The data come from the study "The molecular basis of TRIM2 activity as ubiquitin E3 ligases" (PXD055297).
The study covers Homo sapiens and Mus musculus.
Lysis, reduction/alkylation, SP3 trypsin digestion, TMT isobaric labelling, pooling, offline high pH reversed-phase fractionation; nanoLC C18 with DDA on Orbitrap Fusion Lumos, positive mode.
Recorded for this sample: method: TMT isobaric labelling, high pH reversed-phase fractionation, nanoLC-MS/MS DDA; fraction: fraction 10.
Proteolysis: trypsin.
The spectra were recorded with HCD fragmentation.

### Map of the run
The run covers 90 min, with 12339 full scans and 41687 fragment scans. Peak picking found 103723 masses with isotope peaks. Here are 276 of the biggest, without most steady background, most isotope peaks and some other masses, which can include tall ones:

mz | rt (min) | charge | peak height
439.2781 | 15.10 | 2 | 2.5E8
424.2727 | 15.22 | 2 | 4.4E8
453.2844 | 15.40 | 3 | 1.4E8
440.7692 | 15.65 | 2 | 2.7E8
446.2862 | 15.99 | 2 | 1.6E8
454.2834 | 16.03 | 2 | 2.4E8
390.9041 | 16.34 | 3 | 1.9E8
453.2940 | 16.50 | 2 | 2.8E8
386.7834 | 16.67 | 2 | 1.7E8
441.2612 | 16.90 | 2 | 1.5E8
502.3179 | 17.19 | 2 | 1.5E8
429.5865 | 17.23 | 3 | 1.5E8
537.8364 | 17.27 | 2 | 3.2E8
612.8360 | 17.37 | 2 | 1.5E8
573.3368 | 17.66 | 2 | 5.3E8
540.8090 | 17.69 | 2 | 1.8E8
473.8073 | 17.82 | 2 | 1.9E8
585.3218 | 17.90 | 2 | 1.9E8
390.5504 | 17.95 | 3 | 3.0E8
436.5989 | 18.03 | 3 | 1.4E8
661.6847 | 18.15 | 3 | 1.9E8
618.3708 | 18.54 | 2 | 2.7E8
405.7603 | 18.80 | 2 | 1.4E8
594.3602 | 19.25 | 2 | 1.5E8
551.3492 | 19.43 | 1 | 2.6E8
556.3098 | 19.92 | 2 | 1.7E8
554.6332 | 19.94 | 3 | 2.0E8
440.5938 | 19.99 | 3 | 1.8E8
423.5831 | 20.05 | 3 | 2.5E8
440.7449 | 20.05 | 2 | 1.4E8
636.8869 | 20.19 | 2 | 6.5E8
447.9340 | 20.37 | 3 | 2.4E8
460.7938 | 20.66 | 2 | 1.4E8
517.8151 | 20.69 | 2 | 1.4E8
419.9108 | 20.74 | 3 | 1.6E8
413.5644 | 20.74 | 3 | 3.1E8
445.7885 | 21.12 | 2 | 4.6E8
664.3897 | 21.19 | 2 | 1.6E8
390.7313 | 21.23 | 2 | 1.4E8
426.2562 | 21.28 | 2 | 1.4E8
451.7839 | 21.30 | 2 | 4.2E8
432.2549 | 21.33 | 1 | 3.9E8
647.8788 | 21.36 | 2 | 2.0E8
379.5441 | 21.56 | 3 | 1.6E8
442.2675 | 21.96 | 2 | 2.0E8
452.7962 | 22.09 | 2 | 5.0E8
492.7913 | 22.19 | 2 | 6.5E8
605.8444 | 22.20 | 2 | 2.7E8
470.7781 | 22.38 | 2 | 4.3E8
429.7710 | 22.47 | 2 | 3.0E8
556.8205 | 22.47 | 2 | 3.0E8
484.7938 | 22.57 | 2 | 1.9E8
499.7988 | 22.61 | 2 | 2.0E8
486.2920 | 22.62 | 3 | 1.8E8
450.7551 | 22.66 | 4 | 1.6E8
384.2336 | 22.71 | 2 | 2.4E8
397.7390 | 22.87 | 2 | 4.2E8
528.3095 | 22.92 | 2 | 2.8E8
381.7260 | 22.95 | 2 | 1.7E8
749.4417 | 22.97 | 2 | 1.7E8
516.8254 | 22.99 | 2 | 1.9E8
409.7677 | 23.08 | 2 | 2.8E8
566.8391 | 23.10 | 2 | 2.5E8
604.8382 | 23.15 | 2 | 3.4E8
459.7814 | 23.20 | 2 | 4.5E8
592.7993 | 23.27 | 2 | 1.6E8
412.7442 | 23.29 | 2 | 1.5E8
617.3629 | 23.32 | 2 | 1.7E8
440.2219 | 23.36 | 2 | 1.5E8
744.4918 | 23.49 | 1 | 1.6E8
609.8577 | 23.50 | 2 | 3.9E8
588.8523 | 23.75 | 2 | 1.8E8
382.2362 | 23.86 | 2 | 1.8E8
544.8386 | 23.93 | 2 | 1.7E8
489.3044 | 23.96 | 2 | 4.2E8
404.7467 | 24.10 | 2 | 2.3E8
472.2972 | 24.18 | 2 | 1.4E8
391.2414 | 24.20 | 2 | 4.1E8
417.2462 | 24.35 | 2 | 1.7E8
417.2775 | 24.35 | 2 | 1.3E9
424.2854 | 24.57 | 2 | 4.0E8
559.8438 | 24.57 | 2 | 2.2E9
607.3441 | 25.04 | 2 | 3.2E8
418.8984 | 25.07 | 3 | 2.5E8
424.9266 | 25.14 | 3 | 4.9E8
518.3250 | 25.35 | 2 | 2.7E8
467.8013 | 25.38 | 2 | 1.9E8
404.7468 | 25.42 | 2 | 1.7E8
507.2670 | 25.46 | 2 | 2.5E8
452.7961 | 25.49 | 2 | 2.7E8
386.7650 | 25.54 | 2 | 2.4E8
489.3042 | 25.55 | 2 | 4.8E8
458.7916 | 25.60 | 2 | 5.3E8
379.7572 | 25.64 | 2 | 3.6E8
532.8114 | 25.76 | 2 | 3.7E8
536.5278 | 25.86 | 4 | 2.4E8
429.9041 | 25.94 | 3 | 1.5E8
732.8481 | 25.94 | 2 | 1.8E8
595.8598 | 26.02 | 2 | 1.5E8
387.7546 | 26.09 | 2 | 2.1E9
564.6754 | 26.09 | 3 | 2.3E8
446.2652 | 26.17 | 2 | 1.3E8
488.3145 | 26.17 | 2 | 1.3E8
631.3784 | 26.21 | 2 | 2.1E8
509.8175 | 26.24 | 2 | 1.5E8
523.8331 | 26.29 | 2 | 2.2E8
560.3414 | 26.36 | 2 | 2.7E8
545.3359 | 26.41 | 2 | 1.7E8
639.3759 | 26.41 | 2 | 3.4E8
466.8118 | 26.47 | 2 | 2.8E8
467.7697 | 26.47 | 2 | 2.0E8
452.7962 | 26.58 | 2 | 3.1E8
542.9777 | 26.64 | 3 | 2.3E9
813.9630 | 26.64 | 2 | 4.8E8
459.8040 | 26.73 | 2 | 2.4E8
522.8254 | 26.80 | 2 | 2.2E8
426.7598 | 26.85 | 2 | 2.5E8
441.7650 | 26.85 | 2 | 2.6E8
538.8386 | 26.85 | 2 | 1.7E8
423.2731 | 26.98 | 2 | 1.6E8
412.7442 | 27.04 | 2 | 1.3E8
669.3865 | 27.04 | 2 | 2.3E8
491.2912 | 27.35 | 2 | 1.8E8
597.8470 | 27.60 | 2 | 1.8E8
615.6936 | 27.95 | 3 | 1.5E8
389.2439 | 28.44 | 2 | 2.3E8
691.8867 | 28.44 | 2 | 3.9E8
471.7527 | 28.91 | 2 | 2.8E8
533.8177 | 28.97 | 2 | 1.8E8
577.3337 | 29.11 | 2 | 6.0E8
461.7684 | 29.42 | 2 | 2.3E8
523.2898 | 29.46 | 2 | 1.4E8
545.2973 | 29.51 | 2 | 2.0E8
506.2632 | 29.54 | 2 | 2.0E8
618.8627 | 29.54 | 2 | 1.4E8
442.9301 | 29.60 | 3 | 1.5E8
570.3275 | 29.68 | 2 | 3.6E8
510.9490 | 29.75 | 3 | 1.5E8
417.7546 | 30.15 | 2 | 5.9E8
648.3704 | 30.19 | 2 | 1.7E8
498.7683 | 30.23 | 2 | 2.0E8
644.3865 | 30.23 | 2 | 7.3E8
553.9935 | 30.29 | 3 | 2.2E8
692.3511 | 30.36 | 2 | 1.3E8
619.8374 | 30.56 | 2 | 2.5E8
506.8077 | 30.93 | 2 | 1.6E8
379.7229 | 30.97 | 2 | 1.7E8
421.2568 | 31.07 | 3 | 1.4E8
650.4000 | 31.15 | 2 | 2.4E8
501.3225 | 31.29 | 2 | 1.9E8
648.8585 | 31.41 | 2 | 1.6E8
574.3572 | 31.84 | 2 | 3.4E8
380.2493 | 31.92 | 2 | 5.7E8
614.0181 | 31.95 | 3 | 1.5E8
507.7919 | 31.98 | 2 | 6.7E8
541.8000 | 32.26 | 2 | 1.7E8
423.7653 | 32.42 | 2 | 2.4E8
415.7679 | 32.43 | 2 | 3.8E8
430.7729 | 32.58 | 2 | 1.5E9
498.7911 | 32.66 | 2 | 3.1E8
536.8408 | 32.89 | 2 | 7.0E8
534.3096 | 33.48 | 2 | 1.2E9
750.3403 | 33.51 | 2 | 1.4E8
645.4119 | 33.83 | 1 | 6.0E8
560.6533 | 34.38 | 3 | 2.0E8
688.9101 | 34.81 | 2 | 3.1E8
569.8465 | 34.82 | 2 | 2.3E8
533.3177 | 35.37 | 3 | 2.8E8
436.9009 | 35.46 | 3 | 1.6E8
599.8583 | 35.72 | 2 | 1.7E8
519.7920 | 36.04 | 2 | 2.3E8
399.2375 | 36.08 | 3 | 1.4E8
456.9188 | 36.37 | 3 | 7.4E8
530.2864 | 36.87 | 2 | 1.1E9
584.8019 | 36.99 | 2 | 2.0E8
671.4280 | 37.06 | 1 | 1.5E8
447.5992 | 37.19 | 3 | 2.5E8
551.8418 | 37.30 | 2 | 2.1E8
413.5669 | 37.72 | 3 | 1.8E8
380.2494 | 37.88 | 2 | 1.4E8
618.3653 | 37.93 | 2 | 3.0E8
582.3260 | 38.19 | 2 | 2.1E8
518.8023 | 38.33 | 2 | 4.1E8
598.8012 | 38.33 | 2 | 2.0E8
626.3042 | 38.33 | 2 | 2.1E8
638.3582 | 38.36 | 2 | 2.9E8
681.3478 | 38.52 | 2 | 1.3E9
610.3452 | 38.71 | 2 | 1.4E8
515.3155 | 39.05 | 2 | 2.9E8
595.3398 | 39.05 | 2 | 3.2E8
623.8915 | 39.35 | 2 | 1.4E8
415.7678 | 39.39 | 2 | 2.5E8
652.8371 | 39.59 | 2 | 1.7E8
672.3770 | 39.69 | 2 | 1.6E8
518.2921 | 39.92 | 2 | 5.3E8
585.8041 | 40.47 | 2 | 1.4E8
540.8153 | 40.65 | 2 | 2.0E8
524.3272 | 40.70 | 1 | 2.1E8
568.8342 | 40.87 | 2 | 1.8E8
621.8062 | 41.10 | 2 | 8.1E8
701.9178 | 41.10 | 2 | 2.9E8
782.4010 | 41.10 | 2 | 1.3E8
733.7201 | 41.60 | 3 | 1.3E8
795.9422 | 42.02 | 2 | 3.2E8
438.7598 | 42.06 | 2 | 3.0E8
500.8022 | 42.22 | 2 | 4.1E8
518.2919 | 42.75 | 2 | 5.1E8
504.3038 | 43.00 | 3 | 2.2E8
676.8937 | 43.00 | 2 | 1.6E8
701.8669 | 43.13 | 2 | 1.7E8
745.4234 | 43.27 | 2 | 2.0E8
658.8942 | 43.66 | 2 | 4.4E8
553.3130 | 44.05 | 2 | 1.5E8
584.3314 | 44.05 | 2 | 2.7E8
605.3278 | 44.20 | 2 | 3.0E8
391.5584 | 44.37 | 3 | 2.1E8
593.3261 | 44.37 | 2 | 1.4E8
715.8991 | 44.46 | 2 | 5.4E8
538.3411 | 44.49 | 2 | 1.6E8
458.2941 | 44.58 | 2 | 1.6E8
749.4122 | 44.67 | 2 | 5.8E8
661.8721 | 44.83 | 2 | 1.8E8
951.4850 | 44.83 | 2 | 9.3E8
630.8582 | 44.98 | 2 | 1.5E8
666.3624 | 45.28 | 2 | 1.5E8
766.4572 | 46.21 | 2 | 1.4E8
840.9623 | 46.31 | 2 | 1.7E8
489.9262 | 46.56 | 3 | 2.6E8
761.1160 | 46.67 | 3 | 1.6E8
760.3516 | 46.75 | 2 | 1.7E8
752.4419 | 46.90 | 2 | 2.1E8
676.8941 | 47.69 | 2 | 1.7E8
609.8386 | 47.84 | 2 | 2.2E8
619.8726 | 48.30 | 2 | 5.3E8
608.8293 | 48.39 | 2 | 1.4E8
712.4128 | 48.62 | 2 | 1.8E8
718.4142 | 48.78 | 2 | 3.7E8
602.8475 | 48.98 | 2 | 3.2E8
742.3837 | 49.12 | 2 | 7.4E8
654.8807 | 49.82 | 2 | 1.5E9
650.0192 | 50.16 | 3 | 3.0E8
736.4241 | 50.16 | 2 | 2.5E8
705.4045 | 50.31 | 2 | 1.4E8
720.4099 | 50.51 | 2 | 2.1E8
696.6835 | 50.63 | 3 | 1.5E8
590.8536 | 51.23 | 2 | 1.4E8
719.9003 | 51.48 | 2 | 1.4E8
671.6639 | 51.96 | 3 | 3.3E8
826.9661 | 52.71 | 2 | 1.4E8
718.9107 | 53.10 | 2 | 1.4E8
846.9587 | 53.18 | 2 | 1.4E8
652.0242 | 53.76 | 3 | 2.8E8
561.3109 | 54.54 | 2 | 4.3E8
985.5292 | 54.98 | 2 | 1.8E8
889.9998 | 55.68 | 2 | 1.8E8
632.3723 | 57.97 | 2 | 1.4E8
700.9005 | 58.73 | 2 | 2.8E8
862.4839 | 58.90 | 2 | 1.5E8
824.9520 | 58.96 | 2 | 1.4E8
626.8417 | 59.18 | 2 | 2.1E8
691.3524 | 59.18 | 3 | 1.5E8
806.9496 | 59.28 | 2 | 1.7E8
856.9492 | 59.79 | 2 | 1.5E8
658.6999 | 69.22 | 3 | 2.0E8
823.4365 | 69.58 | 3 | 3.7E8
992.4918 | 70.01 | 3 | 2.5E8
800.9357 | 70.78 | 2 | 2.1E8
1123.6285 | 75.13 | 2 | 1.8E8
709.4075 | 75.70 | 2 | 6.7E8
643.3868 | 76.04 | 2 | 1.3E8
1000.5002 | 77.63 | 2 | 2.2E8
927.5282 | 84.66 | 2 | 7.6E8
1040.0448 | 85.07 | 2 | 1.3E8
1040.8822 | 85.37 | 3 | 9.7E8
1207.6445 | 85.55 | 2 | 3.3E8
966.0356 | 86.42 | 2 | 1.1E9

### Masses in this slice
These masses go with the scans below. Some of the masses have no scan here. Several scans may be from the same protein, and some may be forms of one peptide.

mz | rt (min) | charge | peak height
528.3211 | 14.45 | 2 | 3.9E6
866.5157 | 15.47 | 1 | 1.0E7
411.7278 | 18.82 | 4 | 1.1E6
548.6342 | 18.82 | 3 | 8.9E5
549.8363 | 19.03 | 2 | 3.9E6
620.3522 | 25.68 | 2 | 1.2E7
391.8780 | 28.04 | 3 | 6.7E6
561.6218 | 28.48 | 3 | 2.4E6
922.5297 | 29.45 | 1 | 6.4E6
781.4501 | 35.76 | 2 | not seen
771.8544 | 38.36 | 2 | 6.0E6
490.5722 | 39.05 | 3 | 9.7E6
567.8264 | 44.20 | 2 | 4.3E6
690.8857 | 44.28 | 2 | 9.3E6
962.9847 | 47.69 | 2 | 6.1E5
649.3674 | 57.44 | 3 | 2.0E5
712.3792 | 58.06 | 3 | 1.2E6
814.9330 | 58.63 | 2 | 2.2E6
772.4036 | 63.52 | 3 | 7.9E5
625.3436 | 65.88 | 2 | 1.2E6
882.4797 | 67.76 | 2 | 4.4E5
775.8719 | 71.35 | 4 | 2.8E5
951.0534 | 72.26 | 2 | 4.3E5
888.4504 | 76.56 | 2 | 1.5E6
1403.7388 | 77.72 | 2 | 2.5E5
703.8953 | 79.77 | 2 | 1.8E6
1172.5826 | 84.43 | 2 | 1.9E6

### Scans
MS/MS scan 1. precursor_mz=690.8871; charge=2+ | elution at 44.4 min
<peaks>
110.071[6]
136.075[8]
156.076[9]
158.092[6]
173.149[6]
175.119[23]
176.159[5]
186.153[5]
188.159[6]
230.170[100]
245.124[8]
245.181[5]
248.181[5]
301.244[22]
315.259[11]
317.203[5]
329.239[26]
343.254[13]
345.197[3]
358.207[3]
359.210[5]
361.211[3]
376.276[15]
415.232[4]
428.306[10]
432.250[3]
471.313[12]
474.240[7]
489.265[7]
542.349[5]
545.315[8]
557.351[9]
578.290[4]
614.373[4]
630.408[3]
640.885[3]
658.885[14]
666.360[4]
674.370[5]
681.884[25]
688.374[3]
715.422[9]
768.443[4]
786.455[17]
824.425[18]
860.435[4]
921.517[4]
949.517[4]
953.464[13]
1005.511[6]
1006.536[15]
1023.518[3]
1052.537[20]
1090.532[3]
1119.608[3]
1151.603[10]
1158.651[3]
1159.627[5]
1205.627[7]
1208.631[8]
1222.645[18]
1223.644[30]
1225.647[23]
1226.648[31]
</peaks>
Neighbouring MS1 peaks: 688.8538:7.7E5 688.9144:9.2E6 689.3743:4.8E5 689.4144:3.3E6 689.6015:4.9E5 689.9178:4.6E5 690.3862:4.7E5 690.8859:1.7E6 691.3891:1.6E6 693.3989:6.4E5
Best match: [TMT6plex]-VVEGTAYGLSR
Probability correct: 99%
Competing matches: none
From: Platelet-derived growth factor receptor alpha (Pdgfra, P26618)
Ion assignments: 136.075 imm. Y, 158.092 y1-NH3, 175.119 y1, 230.170 whole tag, 245.124 y2-NH3, 301.244 a1, 329.239 b1, 358.207 y3-NH3, 415.232 y4-NH3, 428.306 b2, 432.250 y4, 557.351 b3, 578.290 y5-NH3, 614.373 b4, 666.360 y6, 681.884 p-H2O^2, 715.422 b5, 768.443 b6-H2O, 786.455 b6, 824.425 y8, 921.517 a7, 949.517 b7, 953.464 y9, 1006.536 b8, 1052.537 y10, 1119.608 b9

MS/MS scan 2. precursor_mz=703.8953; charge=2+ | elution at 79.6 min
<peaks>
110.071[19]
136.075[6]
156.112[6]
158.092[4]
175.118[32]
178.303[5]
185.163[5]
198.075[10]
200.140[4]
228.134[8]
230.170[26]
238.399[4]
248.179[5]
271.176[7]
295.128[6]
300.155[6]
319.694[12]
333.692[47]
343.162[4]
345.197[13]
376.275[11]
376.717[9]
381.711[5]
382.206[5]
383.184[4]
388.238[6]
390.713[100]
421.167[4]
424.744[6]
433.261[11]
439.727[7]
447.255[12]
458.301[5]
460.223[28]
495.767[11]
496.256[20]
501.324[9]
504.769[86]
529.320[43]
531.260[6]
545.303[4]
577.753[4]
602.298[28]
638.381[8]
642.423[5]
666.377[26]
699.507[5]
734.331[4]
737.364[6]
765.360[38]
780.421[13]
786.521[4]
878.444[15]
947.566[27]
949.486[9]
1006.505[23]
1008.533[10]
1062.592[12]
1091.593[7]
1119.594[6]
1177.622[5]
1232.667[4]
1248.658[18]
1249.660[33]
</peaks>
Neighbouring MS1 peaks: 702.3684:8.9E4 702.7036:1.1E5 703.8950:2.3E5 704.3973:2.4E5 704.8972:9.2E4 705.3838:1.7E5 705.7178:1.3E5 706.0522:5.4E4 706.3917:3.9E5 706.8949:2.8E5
Best match: [TMT6plex]-DDAAYLAGLIR
Probability correct: 99%
Competing matches: none
From: Galactose-3-O-sulfotransferase 3 (Gal3st3, P61315)
Ion assignments: 136.075 imm. Y, 158.092 y1-NH3, 175.118 y1, 230.170 whole tag, 271.176 y2-NH3, 345.197 b1, 460.223 b2, 531.260 b3, 602.298 b4, 642.423 y6, 737.364 a5, 765.360 b5, 878.444 b6, 947.566 y9, 949.486 b7, 1006.505 b8, 1062.592 y10, 1091.593 a9, 1119.594 b9, 1232.667 b10

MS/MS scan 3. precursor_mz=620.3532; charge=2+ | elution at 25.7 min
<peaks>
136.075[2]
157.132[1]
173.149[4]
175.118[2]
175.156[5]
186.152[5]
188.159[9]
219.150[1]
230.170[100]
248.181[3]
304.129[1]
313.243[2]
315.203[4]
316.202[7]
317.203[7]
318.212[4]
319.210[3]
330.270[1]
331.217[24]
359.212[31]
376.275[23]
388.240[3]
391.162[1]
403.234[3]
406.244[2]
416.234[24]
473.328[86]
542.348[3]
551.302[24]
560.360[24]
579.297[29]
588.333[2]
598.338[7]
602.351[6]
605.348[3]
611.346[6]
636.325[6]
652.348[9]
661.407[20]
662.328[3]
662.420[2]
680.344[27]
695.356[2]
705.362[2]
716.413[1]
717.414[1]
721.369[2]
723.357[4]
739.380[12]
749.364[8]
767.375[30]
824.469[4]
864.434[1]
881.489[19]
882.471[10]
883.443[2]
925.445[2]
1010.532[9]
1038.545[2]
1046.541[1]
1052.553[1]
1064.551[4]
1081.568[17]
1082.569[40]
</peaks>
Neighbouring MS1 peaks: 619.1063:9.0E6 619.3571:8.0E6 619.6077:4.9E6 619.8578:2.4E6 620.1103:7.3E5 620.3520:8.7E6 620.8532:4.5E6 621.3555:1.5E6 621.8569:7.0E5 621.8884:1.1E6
Best match: [TMT6plex]-EGYTSPK[TMT6plex]
Probability correct: 99%
Competing matches: none
From: Prolyl endopeptidase (Prep, Q9QUR6)
Ion assignments: 136.075 imm. Y, 230.170 whole tag, 331.217 a1, 359.212 b1, 376.275 y1, 388.240 a2, 416.234 b2, 473.328 y2, 542.348 y3-H2O, 551.302 a3, 560.360 y3, 579.297 b3, 611.346 p-H2O^2, 652.348 a4, 661.407 y4, 662.328 b4-H2O, 680.344 b4, 739.380 a5, 749.364 b5-H2O, 767.375 b5, 824.469 y5, 864.434 b6, 881.489 y6

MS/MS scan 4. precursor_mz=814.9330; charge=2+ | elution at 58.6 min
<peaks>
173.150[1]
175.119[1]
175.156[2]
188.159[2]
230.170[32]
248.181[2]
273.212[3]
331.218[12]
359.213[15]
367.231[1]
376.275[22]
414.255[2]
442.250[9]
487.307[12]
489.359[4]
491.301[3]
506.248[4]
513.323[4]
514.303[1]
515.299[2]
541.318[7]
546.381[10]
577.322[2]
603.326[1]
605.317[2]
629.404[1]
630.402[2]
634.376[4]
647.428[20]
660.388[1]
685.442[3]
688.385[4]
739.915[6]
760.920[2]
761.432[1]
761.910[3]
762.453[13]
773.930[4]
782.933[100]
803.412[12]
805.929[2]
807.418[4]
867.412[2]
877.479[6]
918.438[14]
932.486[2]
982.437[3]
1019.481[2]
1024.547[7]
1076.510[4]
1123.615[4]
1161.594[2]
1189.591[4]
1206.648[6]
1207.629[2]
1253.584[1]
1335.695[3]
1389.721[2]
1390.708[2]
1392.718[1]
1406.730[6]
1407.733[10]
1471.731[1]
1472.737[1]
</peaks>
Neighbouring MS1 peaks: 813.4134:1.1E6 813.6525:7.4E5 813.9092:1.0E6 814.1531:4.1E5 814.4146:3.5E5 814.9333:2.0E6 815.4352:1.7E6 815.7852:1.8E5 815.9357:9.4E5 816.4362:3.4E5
Best match: [TMT6plex]-EM[Oxidation]VFDDTGLK[TMT6plex]
Probability correct: 99%
Competing matches: none
From: Tyrosine-protein phosphatase non-receptor type 1 (Ptpn1, P35821)
Ion assignments: 230.170 whole tag, 331.218 a1, 359.213 b1, 376.275 y1, 442.250 b2-CH4SO, 489.359 y2, 506.248 b2, 541.318 b3-CH4SO, 546.381 y3, 577.322 a3, 605.317 b3, 630.402 y4-NH3, 647.428 y4, 688.385 b4-CH4SO, 762.453 y5, 782.933 p-CH4SO^2, 803.412 b5-CH4SO, 805.929 p-H2O^2, 867.412 b5, 877.479 y6, 918.438 b6-CH4SO, 982.437 b6, 1019.481 b7-CH4SO, 1024.547 y7, 1076.510 b8-CH4SO, 1123.615 y8, 1189.591 b9-CH4SO, 1206.648 y9-CH4SO, 1253.584 b9

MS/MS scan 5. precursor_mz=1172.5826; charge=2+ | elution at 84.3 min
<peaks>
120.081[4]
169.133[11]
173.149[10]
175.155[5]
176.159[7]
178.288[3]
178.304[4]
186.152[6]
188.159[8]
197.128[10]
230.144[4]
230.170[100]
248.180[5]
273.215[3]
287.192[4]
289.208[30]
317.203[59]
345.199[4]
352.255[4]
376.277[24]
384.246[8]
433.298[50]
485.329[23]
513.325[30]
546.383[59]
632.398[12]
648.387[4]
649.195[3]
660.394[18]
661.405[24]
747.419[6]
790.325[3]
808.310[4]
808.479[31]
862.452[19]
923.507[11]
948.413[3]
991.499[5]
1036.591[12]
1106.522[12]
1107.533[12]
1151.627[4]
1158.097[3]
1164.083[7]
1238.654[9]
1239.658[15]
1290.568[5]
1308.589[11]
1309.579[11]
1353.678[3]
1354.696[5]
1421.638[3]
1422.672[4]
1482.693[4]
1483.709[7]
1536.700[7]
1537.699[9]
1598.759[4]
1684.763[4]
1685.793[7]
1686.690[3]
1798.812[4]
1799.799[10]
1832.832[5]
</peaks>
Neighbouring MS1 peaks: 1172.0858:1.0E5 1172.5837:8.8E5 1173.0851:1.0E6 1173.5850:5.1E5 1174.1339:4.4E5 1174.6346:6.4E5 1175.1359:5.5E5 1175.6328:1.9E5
Best match: [TMT6plex]-SPVFSDEDSDLDFDIGK[TMT6plex]
Probability correct: 99%
Competing matches: none
From: U3 small nucleolar ribonucleoprotein protein MPP10 (Mphosph10, Q810V0)
Ion assignments: 120.081 imm. F, 169.133 int(PV-CO), 197.128 int(PV), 230.170 whole tag, 289.208 a1, 317.203 b1, 376.277 y1, 433.298 y2, 485.329 a3, 513.325 b3, 546.383 y3, 632.398 a4, 660.394 b4, 661.405 y4, 747.419 b5, 808.479 y5, 862.452 b6, 923.507 y6, 991.499 b7, 1036.591 y7, 1106.522 b8, 1107.533 b8+i, 1151.627 y8, 1164.083 p-NH3^2, 1238.654 y9, 1290.568 b10-H2O, 1308.589 b10, 1353.678 y10, 1536.700 b12, 1537.699 b12+i, 1684.763 y13, 1798.812 b14

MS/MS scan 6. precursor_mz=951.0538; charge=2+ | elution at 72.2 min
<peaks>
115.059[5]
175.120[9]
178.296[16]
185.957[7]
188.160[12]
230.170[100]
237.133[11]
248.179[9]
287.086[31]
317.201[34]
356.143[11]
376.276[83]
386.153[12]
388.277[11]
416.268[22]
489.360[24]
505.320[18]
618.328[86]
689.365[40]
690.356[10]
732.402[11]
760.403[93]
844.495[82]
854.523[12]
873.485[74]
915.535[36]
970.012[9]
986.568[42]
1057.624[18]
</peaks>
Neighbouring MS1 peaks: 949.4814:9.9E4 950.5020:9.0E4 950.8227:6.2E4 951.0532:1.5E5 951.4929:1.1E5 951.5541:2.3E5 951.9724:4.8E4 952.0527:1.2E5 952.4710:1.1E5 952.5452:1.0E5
Best match: [TMT6plex]-SVSDAALLAPEEIK[TMT6plex]
Probability correct: 99%
Competing matches: none
From: U3 small nucleolar ribonucleoprotein protein MPP10 (Mphosph10, Q810V0)
Ion assignments: 230.170 whole tag, 317.201 b1, 356.143 int(PEE), 376.276 y1, 388.277 a2, 416.268 b2, 489.360 y2, 618.328 b4, 689.365 b5, 732.402 a6, 760.403 b6, 844.495 y5, 873.485 b7, 915.535 y6, 986.568 b8

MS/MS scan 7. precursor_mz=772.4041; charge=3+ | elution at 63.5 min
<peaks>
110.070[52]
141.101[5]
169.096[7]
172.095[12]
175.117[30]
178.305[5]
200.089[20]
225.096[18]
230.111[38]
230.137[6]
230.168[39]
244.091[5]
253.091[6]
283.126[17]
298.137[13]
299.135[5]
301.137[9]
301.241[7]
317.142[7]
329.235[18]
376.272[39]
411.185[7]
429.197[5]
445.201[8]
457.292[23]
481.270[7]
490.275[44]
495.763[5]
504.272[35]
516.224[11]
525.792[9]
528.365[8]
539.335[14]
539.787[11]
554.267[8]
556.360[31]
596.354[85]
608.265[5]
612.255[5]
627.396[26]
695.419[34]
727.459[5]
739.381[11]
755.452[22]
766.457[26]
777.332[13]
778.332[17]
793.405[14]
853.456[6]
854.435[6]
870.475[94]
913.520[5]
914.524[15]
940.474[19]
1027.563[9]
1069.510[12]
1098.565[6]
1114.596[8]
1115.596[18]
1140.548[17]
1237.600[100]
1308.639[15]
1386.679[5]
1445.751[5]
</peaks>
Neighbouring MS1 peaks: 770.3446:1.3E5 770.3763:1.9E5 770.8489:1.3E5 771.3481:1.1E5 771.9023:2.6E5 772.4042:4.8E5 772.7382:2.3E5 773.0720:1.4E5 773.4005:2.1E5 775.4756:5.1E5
Best match: [TMT6plex]-VQVAQDHAPAEFYLQVDR
Probability correct: 99%
Competing matches: none
From: Adrenocortical dysplasia protein (Acd, Q5EE38)
Ion assignments: 110.070 imm. H, 141.101 int(AP-CO), 169.096 int(AP), 175.117 y1, 225.096 int(DH-CO), 230.168 whole tag, 244.091 int(QD), 253.091 int(DH), 298.137 int(PAE), 301.241 a1, 329.235 b1, 445.201 int(PAEF), 457.292 b2, 495.763 b7-NH3^2, 504.272 b7^2, 528.365 a3, 539.335 b3-NH3, 539.787 b8^2, 556.360 b3, 608.265 int(PAEFY), 627.396 b4, 727.459 a5, 755.452 b5, 793.405 y6, 853.456 b6-NH3, 870.475 b6, 940.474 y7, 1069.510 y8, 1140.548 y9, 1237.600 y10, 1308.639 y11

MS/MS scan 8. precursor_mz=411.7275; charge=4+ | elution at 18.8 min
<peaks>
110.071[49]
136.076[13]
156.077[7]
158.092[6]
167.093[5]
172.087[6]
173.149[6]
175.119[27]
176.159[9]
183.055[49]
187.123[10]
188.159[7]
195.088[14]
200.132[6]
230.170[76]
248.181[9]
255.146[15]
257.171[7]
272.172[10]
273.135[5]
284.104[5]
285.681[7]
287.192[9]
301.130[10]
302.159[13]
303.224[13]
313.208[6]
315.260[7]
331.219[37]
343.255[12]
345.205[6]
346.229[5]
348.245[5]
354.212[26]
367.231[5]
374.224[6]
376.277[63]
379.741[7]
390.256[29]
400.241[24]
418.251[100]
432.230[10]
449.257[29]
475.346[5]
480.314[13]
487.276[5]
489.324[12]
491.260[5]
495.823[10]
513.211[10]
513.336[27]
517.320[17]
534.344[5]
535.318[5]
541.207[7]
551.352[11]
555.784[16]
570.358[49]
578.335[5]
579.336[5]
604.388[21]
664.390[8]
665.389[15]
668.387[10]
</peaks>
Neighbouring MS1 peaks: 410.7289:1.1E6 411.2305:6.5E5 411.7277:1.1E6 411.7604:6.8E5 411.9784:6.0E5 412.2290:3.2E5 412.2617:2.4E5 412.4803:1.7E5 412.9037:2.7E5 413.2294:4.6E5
Best match: [TMT6plex]-TSVQEYHGHK[TMT6plex]
Probability correct: 99%
Competing matches: none
From: Prolyl endopeptidase (Prep, Q9QUR6)
Ion assignments: 110.071 imm. H, 136.076 imm. Y, 167.093 int(HG-CO), 195.088 int(HG), 230.170 whole tag, 257.171 y2^2, 273.135 int(YH-CO), 285.681 y3^2, 301.130 int(YH), 303.224 a1, 331.219 b1, 354.212 y4^2, 376.277 y1, 390.256 a2, 400.241 b2-H2O, 418.251 b2, 489.324 a3, 491.260 y6-H2O^2, 513.336 y2, 517.320 b3, 555.784 y7-NH3^2, 570.358 y3

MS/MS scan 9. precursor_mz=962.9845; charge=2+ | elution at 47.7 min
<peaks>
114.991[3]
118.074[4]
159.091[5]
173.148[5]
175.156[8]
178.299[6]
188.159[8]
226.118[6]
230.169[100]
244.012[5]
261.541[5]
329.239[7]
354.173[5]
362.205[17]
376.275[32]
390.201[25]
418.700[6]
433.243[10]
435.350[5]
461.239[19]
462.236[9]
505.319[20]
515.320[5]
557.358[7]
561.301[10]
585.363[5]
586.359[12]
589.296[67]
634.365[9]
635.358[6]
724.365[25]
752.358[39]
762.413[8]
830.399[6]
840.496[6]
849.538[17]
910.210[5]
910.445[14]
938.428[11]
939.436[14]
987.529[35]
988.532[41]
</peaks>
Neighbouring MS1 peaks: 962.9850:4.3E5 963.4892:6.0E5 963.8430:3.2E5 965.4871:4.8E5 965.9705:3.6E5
Best match: [TMT6plex]-C[Carbamidomethyl]AQYWPQQEEK[TMT6plex]
Probability correct: 99%
Competing matches: none
From: Tyrosine-protein phosphatase non-receptor type 1 (Ptpn1, P35821)
Ion assignments: 159.091 imm. W, 226.118 int(PQ), 230.169 whole tag, 362.205 a1, 376.275 y1, 390.201 b1, 433.243 a2, 461.239 b2, 505.319 y2, 561.301 a3, 589.296 b3, 634.365 y3, 724.365 y9-NH3^2, 752.358 b4, 762.413 y4, 910.445 a5, 938.428 b5, 987.529 y6, 988.532 y6+i

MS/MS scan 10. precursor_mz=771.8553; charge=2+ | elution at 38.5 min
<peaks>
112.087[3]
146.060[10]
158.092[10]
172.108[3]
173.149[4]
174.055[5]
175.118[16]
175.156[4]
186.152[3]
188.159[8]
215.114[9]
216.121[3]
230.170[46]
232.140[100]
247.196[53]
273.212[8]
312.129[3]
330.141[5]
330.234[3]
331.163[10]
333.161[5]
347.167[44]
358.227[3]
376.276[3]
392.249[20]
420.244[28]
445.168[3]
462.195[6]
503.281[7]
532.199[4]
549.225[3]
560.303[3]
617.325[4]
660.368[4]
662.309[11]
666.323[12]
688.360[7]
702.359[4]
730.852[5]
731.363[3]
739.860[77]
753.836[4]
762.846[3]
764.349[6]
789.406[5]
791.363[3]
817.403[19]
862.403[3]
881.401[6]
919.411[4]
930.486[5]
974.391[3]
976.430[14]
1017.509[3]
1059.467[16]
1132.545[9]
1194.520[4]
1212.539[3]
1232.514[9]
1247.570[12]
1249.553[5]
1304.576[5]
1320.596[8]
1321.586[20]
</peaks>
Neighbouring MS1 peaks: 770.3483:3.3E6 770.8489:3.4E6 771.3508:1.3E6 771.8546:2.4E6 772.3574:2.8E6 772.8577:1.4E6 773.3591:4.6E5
Best match: [TMT6plex]-W[Trp->Kynurenin]M[Oxidation]GGAELSDDGR
Probability correct: 90%
Competing matches: none
From: Prolyl endopeptidase (Prep, Q9QUR6)
Ion assignments: 112.087 imm. R-NH3, 158.092 y1-NH3, 175.118 y1, 215.114 y2-NH3, 230.170 whole tag, 232.140 y2, 330.141 y3-NH3, 347.167 y3, 392.249 a1, 420.244 b1, 445.168 y4-NH3, 462.195 y4, 503.281 b2-CH4SO, 532.199 y5-NH3, 549.225 y5, 560.303 b3-CH4SO, 617.325 b4-CH4SO, 662.309 y6, 688.360 b5-CH4SO, 739.860 p-CH4SO^2, 762.846 p-H2O^2, 817.403 b6-CH4SO, 881.401 b6, 919.411 y9, 930.486 b7-CH4SO, 976.430 y10, 1059.467 y11-CH4SO, 1132.545 b9-CH4SO, 1247.570 b10-CH4SO

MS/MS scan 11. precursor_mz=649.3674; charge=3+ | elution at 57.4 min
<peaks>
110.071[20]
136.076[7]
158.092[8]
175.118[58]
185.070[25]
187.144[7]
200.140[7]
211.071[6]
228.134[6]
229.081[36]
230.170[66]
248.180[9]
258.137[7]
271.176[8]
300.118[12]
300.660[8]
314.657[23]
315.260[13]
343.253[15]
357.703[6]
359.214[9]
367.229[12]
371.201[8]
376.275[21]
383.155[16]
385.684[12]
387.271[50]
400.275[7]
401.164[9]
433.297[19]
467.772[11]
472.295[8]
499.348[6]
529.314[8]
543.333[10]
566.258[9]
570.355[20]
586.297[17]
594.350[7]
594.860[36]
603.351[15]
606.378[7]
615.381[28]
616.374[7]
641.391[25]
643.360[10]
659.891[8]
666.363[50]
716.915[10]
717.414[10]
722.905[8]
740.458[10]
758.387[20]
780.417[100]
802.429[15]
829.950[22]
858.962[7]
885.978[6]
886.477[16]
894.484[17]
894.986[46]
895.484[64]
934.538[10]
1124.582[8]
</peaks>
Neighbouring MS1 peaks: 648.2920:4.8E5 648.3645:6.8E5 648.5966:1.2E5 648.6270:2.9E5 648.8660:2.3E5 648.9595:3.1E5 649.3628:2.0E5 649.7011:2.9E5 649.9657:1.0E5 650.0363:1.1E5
Best match: [TMT6plex]-LGENDK[TMT6plex]TDLDVIR
Probability correct: 99%
Competing matches: none
From: Protein FRA10AC1 homolog (Fra10ac1, Q8BP78)
Ion assignments: 158.092 y1-NH3, 175.118 y1, 230.170 whole tag, 271.176 y2-NH3, 315.260 a1, 343.253 b1, 387.271 y3, 400.275 b2, 529.314 b3, 594.860 y8^2, 615.381 y5, 643.360 b4, 666.363 b8^2, 722.905 b9^2, 758.387 b5, 780.417 b10^2, 802.429 y12^2, 829.950 b11^2

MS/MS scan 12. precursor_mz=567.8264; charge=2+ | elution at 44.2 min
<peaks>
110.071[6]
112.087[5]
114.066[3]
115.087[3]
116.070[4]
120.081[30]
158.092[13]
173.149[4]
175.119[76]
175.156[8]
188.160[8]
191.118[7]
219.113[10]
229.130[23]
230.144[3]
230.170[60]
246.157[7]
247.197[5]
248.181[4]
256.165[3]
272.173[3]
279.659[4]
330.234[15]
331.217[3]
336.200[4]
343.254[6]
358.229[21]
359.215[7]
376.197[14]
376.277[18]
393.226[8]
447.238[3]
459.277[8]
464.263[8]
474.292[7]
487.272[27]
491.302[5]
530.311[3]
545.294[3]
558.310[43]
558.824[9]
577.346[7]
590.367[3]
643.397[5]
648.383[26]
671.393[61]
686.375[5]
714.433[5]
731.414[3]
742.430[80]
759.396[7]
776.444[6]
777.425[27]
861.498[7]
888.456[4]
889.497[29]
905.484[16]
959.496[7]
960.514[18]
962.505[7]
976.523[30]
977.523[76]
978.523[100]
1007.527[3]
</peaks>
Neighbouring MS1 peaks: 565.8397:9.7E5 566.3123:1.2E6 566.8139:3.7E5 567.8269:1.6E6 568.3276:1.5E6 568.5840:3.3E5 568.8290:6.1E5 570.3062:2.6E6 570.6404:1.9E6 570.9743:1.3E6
Best match: [TMT6plex]-QEALAFAR
Probability correct: 99%
Competing matches: none
From: Inactive glycosyltransferase 25 family member 3 (Cercam, A3KGW5)
Ion assignments: 112.087 imm. R-NH3, 120.081 imm. F, 158.092 y1-NH3, 175.119 y1, 191.118 int(AF-CO), 219.113 int(AF), 229.130 y2-NH3, 230.170 whole tag, 246.157 y2, 256.165 int(ALA), 330.234 a1, 358.229 b1, 376.197 y3-NH3, 393.226 y3, 447.238 y4-NH3, 459.277 a2, 464.263 y4, 487.272 b2, 530.311 a3, 558.310 b3, 558.824 p-H2O^2, 577.346 y5, 643.397 a4, 648.383 y6, 671.393 b4, 714.433 a5, 742.430 b5, 777.425 y7, 861.498 a6, 889.497 b6

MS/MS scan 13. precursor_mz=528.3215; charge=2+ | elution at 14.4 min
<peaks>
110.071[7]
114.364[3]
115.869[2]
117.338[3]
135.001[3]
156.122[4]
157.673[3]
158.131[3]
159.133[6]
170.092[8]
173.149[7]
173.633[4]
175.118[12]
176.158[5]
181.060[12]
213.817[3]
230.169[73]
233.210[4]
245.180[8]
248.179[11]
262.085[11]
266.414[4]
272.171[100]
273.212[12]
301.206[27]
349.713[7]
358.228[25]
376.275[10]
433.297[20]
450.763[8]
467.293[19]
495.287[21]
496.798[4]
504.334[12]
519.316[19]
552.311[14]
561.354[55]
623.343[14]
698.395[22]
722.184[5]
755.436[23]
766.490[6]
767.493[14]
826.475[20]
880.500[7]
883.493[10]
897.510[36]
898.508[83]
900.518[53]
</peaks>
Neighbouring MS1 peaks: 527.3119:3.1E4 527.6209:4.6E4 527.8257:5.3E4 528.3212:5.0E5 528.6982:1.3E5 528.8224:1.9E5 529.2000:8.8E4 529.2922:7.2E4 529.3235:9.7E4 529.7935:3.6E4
Best match: [TMT6plex]-AGHGAGK[TMT6plex]
Probability correct: 99%
Competing matches: none
From: Prolyl endopeptidase (Prep, Q9QUR6)
Ion assignments: 110.071 imm. H, 230.169 whole tag, 273.212 a1, 301.206 b1, 349.713 y5^2, 358.228 b2, 376.275 y1, 433.297 y2, 467.293 a3, 495.287 b3, 504.334 y3, 519.316 p-H2O^2, 552.311 b4, 561.354 y4, 623.343 b5, 755.436 y6

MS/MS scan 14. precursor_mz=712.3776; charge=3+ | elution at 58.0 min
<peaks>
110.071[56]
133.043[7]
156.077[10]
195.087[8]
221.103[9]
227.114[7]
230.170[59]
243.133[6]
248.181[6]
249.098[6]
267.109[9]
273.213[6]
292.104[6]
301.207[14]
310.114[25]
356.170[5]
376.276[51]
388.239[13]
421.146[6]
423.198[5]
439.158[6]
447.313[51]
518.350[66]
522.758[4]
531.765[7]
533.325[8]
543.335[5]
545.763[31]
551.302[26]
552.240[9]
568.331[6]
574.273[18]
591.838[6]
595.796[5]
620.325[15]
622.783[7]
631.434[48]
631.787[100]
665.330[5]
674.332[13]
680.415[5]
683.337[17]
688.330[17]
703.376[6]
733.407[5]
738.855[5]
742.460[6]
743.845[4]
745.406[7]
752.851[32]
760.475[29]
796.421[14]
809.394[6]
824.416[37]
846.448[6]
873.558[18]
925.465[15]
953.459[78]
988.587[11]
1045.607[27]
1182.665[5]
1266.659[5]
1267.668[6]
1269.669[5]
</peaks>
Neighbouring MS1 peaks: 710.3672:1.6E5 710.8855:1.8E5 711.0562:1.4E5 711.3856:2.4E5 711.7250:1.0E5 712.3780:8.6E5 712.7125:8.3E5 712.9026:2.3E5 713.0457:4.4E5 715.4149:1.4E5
Best match: [TMT6plex]-ASYC[Carbamidomethyl]IEHGDLELAAK[TMT6plex]
Probability correct: 99%
Competing matches: none
From: MICOS complex subunit Mic60 (Immt, Q8CAQ8)
Ion assignments: 110.071 imm. H, 133.043 imm. C(cam), 195.087 int(HG), 230.170 whole tag, 243.133 int(IE), 249.098 int(EH-H2O), 267.109 int(EH), 273.213 a1, 301.207 b1, 310.114 int(HGD), 376.276 y1, 388.239 b2, 423.198 int(HGDL), 439.158 int(EHGD), 447.313 y2, 518.350 y3, 545.763 b7^2, 551.302 b3, 574.273 b8^2, 591.838 y9^2, 622.783 b9-H2O^2, 631.434 y4, 631.787 b9^2, 688.330 b10^2, 742.460 y5-H2O, 743.845 b11-H2O^2, 752.851 b11^2, 760.475 y5, 796.421 a5, 809.394 b12^2, 824.416 b5, 873.558 y6, 925.465 a6, 953.459 b6, 988.587 y7, 1045.607 y8, 1182.665 y9

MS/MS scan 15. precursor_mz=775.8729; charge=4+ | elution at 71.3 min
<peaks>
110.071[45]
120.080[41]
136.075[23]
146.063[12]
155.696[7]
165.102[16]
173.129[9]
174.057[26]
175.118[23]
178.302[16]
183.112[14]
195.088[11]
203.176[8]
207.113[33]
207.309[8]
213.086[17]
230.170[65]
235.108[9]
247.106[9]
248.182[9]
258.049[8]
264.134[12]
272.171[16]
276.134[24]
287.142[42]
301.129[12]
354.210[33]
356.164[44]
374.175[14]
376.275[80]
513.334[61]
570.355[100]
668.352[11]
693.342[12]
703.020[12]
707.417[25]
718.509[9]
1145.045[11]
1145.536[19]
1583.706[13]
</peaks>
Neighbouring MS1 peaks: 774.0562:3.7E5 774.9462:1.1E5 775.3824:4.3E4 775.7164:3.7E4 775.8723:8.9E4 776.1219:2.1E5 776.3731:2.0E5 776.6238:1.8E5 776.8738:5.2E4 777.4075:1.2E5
Against scan 8, the neutral mass is about 1456.58 Da heavier. Recurring here: that scan's y1, y2, y3 and y4^2.
Best match: [Acetyl]-MLSFQYPDVYRDETSVQEYHGHK[TMT6plex]
Probability correct: 90%
Competing matches: none
From: Prolyl endopeptidase (Prep, Q9QUR6)
Ion assignments: 110.071 imm. H, 120.080 imm. F, 136.075 imm. Y, 146.063 a1, 174.057 b1, 195.088 int(HG), 207.113 int(SF-CO), 213.086 int(PD), 230.170 whole tag, 235.108 int(SF), 276.134 int(FQ), 287.142 b2, 301.129 int(YH), 354.210 y4^2, 356.164 b3-H2O, 374.175 b3, 376.275 y1, 513.334 y2, 570.355 y3, 707.417 y4

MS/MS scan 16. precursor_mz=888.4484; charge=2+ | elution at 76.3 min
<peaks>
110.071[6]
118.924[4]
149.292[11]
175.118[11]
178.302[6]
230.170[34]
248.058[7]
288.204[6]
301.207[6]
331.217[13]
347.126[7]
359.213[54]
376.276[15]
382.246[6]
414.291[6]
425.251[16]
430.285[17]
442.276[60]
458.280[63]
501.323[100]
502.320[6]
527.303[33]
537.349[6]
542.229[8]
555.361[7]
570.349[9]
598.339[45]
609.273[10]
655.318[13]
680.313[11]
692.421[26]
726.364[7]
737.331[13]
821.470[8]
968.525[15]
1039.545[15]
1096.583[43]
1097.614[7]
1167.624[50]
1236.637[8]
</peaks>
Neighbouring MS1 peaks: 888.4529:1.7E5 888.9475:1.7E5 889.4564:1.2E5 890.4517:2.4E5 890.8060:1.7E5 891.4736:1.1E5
Best match: [TMT6plex]-EVC[Trioxidation]AGAFEHLPGLR
Probability correct: 90%
Competing matches: none
From: Trophoblast glycoprotein (Tpbg, Q9Z0L0)
Ion assignments: 110.071 imm. H, 175.118 y1, 230.170 whole tag, 288.204 y2, 331.217 a1, 359.213 b1, 425.251 y4-NH3, 430.285 a2, 442.276 y4, 458.280 b2, 555.361 y5, 609.273 b3, 680.313 b4, 692.421 y6, 737.331 b5, 821.470 y7, 968.525 y8, 1096.583 y10, 1167.624 y11

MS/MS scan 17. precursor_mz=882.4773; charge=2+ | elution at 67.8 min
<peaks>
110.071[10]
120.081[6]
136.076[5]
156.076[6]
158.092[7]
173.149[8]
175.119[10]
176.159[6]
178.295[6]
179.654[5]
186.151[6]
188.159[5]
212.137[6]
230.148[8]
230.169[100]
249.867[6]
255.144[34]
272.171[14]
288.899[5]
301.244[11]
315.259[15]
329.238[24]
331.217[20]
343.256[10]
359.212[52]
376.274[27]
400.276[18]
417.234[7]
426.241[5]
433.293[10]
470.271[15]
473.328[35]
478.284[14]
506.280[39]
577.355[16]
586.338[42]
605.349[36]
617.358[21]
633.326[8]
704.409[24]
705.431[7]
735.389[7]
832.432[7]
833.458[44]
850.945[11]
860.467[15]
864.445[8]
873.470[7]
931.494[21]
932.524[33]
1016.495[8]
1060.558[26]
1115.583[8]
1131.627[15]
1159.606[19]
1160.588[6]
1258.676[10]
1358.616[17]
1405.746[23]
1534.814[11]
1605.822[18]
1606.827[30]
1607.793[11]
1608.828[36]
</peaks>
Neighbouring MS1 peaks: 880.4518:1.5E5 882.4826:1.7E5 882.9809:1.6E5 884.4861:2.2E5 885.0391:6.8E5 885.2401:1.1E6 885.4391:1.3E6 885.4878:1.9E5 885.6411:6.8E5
Best match: [TMT6plex]-EFVVEVQAYPTPR
Probability correct: 99%
Competing matches: none
From: Platelet-derived growth factor receptor alpha (Pdgfra, P26618)
Ion assignments: 120.081 imm. F, 136.076 imm. Y, 158.092 y1-NH3, 175.119 y1, 230.169 whole tag, 255.144 y2-NH3, 272.171 y2, 331.217 a1, 359.212 b1, 470.271 y4, 478.284 a2, 506.280 b2, 577.355 a3, 605.349 b3, 633.326 y5, 704.409 b4, 832.432 y7, 833.458 b5, 873.470 p-H2O^2, 931.494 y8, 932.524 b6, 1131.627 b8, 1159.606 y10, 1258.676 y11, 1405.746 y12

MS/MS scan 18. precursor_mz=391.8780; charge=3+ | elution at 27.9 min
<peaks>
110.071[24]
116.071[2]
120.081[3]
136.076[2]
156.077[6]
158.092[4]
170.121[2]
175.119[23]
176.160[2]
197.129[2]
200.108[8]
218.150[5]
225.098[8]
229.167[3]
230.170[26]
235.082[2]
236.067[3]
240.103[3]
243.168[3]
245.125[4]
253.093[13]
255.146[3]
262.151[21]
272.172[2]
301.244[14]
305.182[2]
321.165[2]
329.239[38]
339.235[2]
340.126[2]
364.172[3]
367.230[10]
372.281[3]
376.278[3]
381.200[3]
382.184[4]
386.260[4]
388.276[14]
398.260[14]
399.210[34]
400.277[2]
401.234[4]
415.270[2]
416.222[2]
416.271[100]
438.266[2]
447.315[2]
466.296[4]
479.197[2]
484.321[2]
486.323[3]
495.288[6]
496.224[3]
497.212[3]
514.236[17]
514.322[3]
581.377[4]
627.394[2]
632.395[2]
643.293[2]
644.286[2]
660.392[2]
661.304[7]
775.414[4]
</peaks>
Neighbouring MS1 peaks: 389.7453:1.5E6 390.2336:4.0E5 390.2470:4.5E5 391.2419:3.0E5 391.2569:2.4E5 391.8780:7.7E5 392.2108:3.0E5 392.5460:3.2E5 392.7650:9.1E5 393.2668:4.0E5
Best match: [TMT6plex]-VSPFDHSR
Probability correct: 99%
Competing matches: none
From: Tyrosine-protein phosphatase non-receptor type 1 (Ptpn1, P35821)
Ion assignments: 110.071 imm. H, 120.081 imm. F, 158.092 y1-NH3, 175.119 y1, 200.108 y3^2, 225.098 int(HS), 230.170 whole tag, 245.125 y2-NH3, 253.093 int(DH), 262.151 y2, 301.244 a1, 329.239 b1, 340.126 int(DHS), 381.200 y3-H2O, 382.184 y3-NH3, 388.276 a2, 398.260 b2-H2O, 399.210 y3, 416.271 b2, 496.224 y4-H2O, 497.212 y4-NH3, 514.236 y4, 632.395 a4, 643.293 y5-H2O, 660.392 b4, 661.304 y5, 775.414 b5

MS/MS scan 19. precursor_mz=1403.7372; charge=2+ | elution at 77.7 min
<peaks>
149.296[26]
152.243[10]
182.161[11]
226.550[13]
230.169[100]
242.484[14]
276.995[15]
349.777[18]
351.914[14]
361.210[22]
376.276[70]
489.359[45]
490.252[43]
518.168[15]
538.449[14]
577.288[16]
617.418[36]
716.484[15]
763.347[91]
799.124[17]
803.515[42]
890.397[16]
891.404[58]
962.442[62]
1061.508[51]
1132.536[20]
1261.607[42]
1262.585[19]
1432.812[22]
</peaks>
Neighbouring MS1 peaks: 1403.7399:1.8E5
Best match: [TMT6plex]-MESADQAVAELNGTQVESVQLK[TMT6plex] isolated at M+1
Probability correct: 95%
Competing matches: none
From: Negative elongation factor E (Nelfe, P19426)
Ion assignments: 230.169 whole tag, 361.210 b1, 376.276 y1, 489.359 y2, 490.252 b2, 577.288 b3, 617.418 y3, 716.484 y4, 763.347 b5, 803.515 y5, 891.404 b6, 962.442 b7, 1061.508 b8, 1132.536 b9

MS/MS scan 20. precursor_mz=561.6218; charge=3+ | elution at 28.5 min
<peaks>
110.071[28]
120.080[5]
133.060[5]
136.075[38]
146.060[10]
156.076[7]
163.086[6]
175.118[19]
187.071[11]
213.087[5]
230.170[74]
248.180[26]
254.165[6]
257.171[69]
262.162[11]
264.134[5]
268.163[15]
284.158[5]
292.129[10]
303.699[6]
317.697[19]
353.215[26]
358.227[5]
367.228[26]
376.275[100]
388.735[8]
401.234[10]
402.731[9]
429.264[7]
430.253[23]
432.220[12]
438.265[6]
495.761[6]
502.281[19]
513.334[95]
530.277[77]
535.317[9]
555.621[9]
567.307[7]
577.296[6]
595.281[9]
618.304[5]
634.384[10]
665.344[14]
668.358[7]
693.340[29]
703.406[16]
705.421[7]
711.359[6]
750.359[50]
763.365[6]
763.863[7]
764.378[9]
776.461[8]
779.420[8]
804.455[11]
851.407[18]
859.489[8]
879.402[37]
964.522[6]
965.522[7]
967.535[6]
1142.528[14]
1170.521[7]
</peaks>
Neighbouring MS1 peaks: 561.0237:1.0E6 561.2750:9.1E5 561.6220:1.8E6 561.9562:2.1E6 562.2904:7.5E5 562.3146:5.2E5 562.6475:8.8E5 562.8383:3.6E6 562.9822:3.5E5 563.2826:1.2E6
Best match: [TMT6plex]-GGGEYGETW[Trp->Kynurenin]HK[TMT6plex]
Probability correct: 90%
Competing matches: none
From: Prolyl endopeptidase (Prep, Q9QUR6)
Ion assignments: 110.071 imm. H, 136.075 imm. Y, 187.071 int(GE), 230.170 whole tag, 257.171 y2^2, 264.134 int(TW[Trp->Kynurenin]-CO), 292.129 int(TW[Trp->Kynurenin]), 376.275 y1, 401.234 b3, 402.731 y4^2, 495.761 y6^2, 502.281 a4, 513.334 y2, 530.277 b4, 555.621 p-H2O^3, 577.296 y7^2, 665.344 a5, 693.340 b5, 703.406 y3, 750.359 b6, 804.455 y4, 851.407 a7, 879.402 b7, 1142.528 a9, 1170.521 b9

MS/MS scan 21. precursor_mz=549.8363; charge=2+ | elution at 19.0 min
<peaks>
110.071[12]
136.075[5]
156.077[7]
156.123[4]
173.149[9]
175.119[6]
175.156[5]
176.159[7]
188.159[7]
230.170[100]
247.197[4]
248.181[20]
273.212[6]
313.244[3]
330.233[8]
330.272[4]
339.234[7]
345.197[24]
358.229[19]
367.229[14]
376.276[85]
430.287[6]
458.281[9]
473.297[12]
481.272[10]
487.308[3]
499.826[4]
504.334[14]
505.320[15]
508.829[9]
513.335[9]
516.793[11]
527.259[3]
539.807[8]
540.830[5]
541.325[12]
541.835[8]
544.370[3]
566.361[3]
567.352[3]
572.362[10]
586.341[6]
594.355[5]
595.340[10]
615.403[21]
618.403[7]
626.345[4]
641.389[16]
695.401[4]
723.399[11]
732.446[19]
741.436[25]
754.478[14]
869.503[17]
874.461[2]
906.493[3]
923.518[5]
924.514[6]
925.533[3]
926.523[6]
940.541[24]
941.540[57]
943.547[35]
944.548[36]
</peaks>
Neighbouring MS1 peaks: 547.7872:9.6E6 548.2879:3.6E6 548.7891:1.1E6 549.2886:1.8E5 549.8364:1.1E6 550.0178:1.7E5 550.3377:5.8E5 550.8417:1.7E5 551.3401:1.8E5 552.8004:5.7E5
Best match: unassigned

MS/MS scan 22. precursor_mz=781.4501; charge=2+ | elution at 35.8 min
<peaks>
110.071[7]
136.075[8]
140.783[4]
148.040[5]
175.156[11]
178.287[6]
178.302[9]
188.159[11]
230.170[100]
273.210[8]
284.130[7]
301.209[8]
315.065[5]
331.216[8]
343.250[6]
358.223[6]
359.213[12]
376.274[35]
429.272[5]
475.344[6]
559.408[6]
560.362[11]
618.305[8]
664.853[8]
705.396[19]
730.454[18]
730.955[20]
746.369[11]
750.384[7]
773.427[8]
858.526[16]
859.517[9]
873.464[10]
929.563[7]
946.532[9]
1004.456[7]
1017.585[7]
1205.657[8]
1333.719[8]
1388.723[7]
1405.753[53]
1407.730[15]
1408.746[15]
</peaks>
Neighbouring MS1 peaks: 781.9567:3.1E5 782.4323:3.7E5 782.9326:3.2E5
Best match: unidentified

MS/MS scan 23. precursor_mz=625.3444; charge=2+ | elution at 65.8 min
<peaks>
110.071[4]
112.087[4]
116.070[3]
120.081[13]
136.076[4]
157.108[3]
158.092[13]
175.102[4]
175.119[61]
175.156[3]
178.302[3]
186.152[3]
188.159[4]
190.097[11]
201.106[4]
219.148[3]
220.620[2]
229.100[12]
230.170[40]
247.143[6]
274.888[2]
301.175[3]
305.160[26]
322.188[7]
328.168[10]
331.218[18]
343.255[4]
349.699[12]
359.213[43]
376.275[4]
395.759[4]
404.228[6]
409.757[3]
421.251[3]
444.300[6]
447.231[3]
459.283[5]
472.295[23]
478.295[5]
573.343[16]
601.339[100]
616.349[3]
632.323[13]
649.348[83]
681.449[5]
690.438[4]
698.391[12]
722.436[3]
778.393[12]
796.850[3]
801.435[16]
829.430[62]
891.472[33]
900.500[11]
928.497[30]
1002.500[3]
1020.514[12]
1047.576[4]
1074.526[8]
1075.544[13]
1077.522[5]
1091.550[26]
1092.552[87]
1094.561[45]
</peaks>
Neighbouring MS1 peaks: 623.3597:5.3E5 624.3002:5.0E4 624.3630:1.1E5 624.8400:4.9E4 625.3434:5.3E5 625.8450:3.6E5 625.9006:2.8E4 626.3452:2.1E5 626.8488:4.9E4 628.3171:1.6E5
Best match: [TMT6plex]-ELEPMVFR
Probability correct: 99%
Competing matches: none
From: Prolyl endopeptidase (Prep, Q9QUR6)
Ion assignments: 112.087 imm. R-NH3, 120.081 imm. F, 157.108 y1-H2O, 158.092 y1-NH3, 175.119 y1, 201.106 int(PM-CO), 219.148 int(VF-CO), 229.100 int(PM), 230.170 whole tag, 247.143 int(VF), 305.160 y2-NH3, 322.188 y2, 328.168 int(PMV), 331.218 a1, 359.213 b1, 404.228 y3-NH3, 421.251 y3, 444.300 a2, 472.295 b2, 573.343 a3, 601.339 b3, 632.323 y5-NH3, 649.348 y5, 698.391 b4, 778.393 y6, 801.435 a5, 829.430 b5, 891.472 y7, 900.500 a6, 928.497 b6

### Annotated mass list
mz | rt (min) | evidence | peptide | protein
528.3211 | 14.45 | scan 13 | [TMT6plex]-AGHGAGK[TMT6plex] | Prep
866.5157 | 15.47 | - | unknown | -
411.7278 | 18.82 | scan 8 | [TMT6plex]-TSVQEYHGHK[TMT6plex] | Prep
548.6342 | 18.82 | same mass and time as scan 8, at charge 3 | [TMT6plex]-TSVQEYHGHK[TMT6plex] | Prep
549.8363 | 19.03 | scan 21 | unknown | -
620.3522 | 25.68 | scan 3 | [TMT6plex]-EGYTSPK[TMT6plex] | Prep
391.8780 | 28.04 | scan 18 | [TMT6plex]-VSPFDHSR | Ptpn1
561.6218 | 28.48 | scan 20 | [TMT6plex]-GGGEYGETW[Trp->Kynurenin]HK[TMT6plex] | Prep
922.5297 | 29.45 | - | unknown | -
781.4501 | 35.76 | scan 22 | unknown | -
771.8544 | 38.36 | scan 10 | [TMT6plex]-W[Trp->Kynurenin]M[Oxidation]GGAELSDDGR | Prep
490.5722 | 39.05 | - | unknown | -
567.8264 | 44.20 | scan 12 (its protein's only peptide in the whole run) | [TMT6plex]-QEALAFAR | Cercam (rests on one peptide)
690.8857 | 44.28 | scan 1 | [TMT6plex]-VVEGTAYGLSR | Pdgfra
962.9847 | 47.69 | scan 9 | [TMT6plex]-C[Carbamidomethyl]AQYWPQQEEK[TMT6plex] | Ptpn1
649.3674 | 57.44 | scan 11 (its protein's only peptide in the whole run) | [TMT6plex]-LGENDK[TMT6plex]TDLDVIR | Fra10ac1 (rests on one peptide)
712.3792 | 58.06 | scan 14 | [TMT6plex]-ASYC[Carbamidomethyl]IEHGDLELAAK[TMT6plex] | Immt
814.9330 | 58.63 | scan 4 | [TMT6plex]-EM[Oxidation]VFDDTGLK[TMT6plex] | Ptpn1
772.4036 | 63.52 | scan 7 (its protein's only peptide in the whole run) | [TMT6plex]-VQVAQDHAPAEFYLQVDR | Acd (rests on one peptide)
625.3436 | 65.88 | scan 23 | [TMT6plex]-ELEPMVFR | Prep
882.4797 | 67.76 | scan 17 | [TMT6plex]-EFVVEVQAYPTPR | Pdgfra
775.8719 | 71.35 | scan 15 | [Acetyl]-MLSFQYPDVYRDETSVQEYHGHK[TMT6plex] | Prep
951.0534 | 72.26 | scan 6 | [TMT6plex]-SVSDAALLAPEEIK[TMT6plex] | Mphosph10
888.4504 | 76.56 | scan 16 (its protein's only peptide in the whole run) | [TMT6plex]-EVC[Trioxidation]AGAFEHLPGLR | Tpbg (rests on one peptide)
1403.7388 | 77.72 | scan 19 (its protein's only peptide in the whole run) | [TMT6plex]-MESADQAVAELNGTQVESVQLK[TMT6plex] isolated at M+1 | Nelfe (rests on one peptide)
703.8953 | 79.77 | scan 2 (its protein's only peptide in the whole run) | [TMT6plex]-DDAAYLAGLIR | Gal3st3 (rests on one peptide)
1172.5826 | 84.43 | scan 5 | [TMT6plex]-SPVFSDEDSDLDFDIGK[TMT6plex] | Mphosph10

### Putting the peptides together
- Scans 1 and 17: 2 peptides of Platelet-derived growth factor receptor alpha (Pdgfra, P26618). These scans cover residues 334-346 and 607-617 of its 1089 residues.
- Scans 3, 8, 10, 13, 15, 20 and 23: 7 peptides of Prolyl endopeptidase (Prep, Q9QUR6). These scans cover residues 1-23, 234-245, 416-423, 506-516, 540-546 and 678-684 of its 710 residues.
- Scans 4, 9 and 18: 3 peptides of Tyrosine-protein phosphatase non-receptor type 1 (Ptpn1, P35821). These scans cover residues 49-56 and 121-141 of its 432 residues.
- Scans 5 and 6: 2 peptides of U3 small nucleolar ribonucleoprotein protein MPP10 (Mphosph10, Q810V0). These scans cover residues 164-180 and 543-556 of its 681 residues.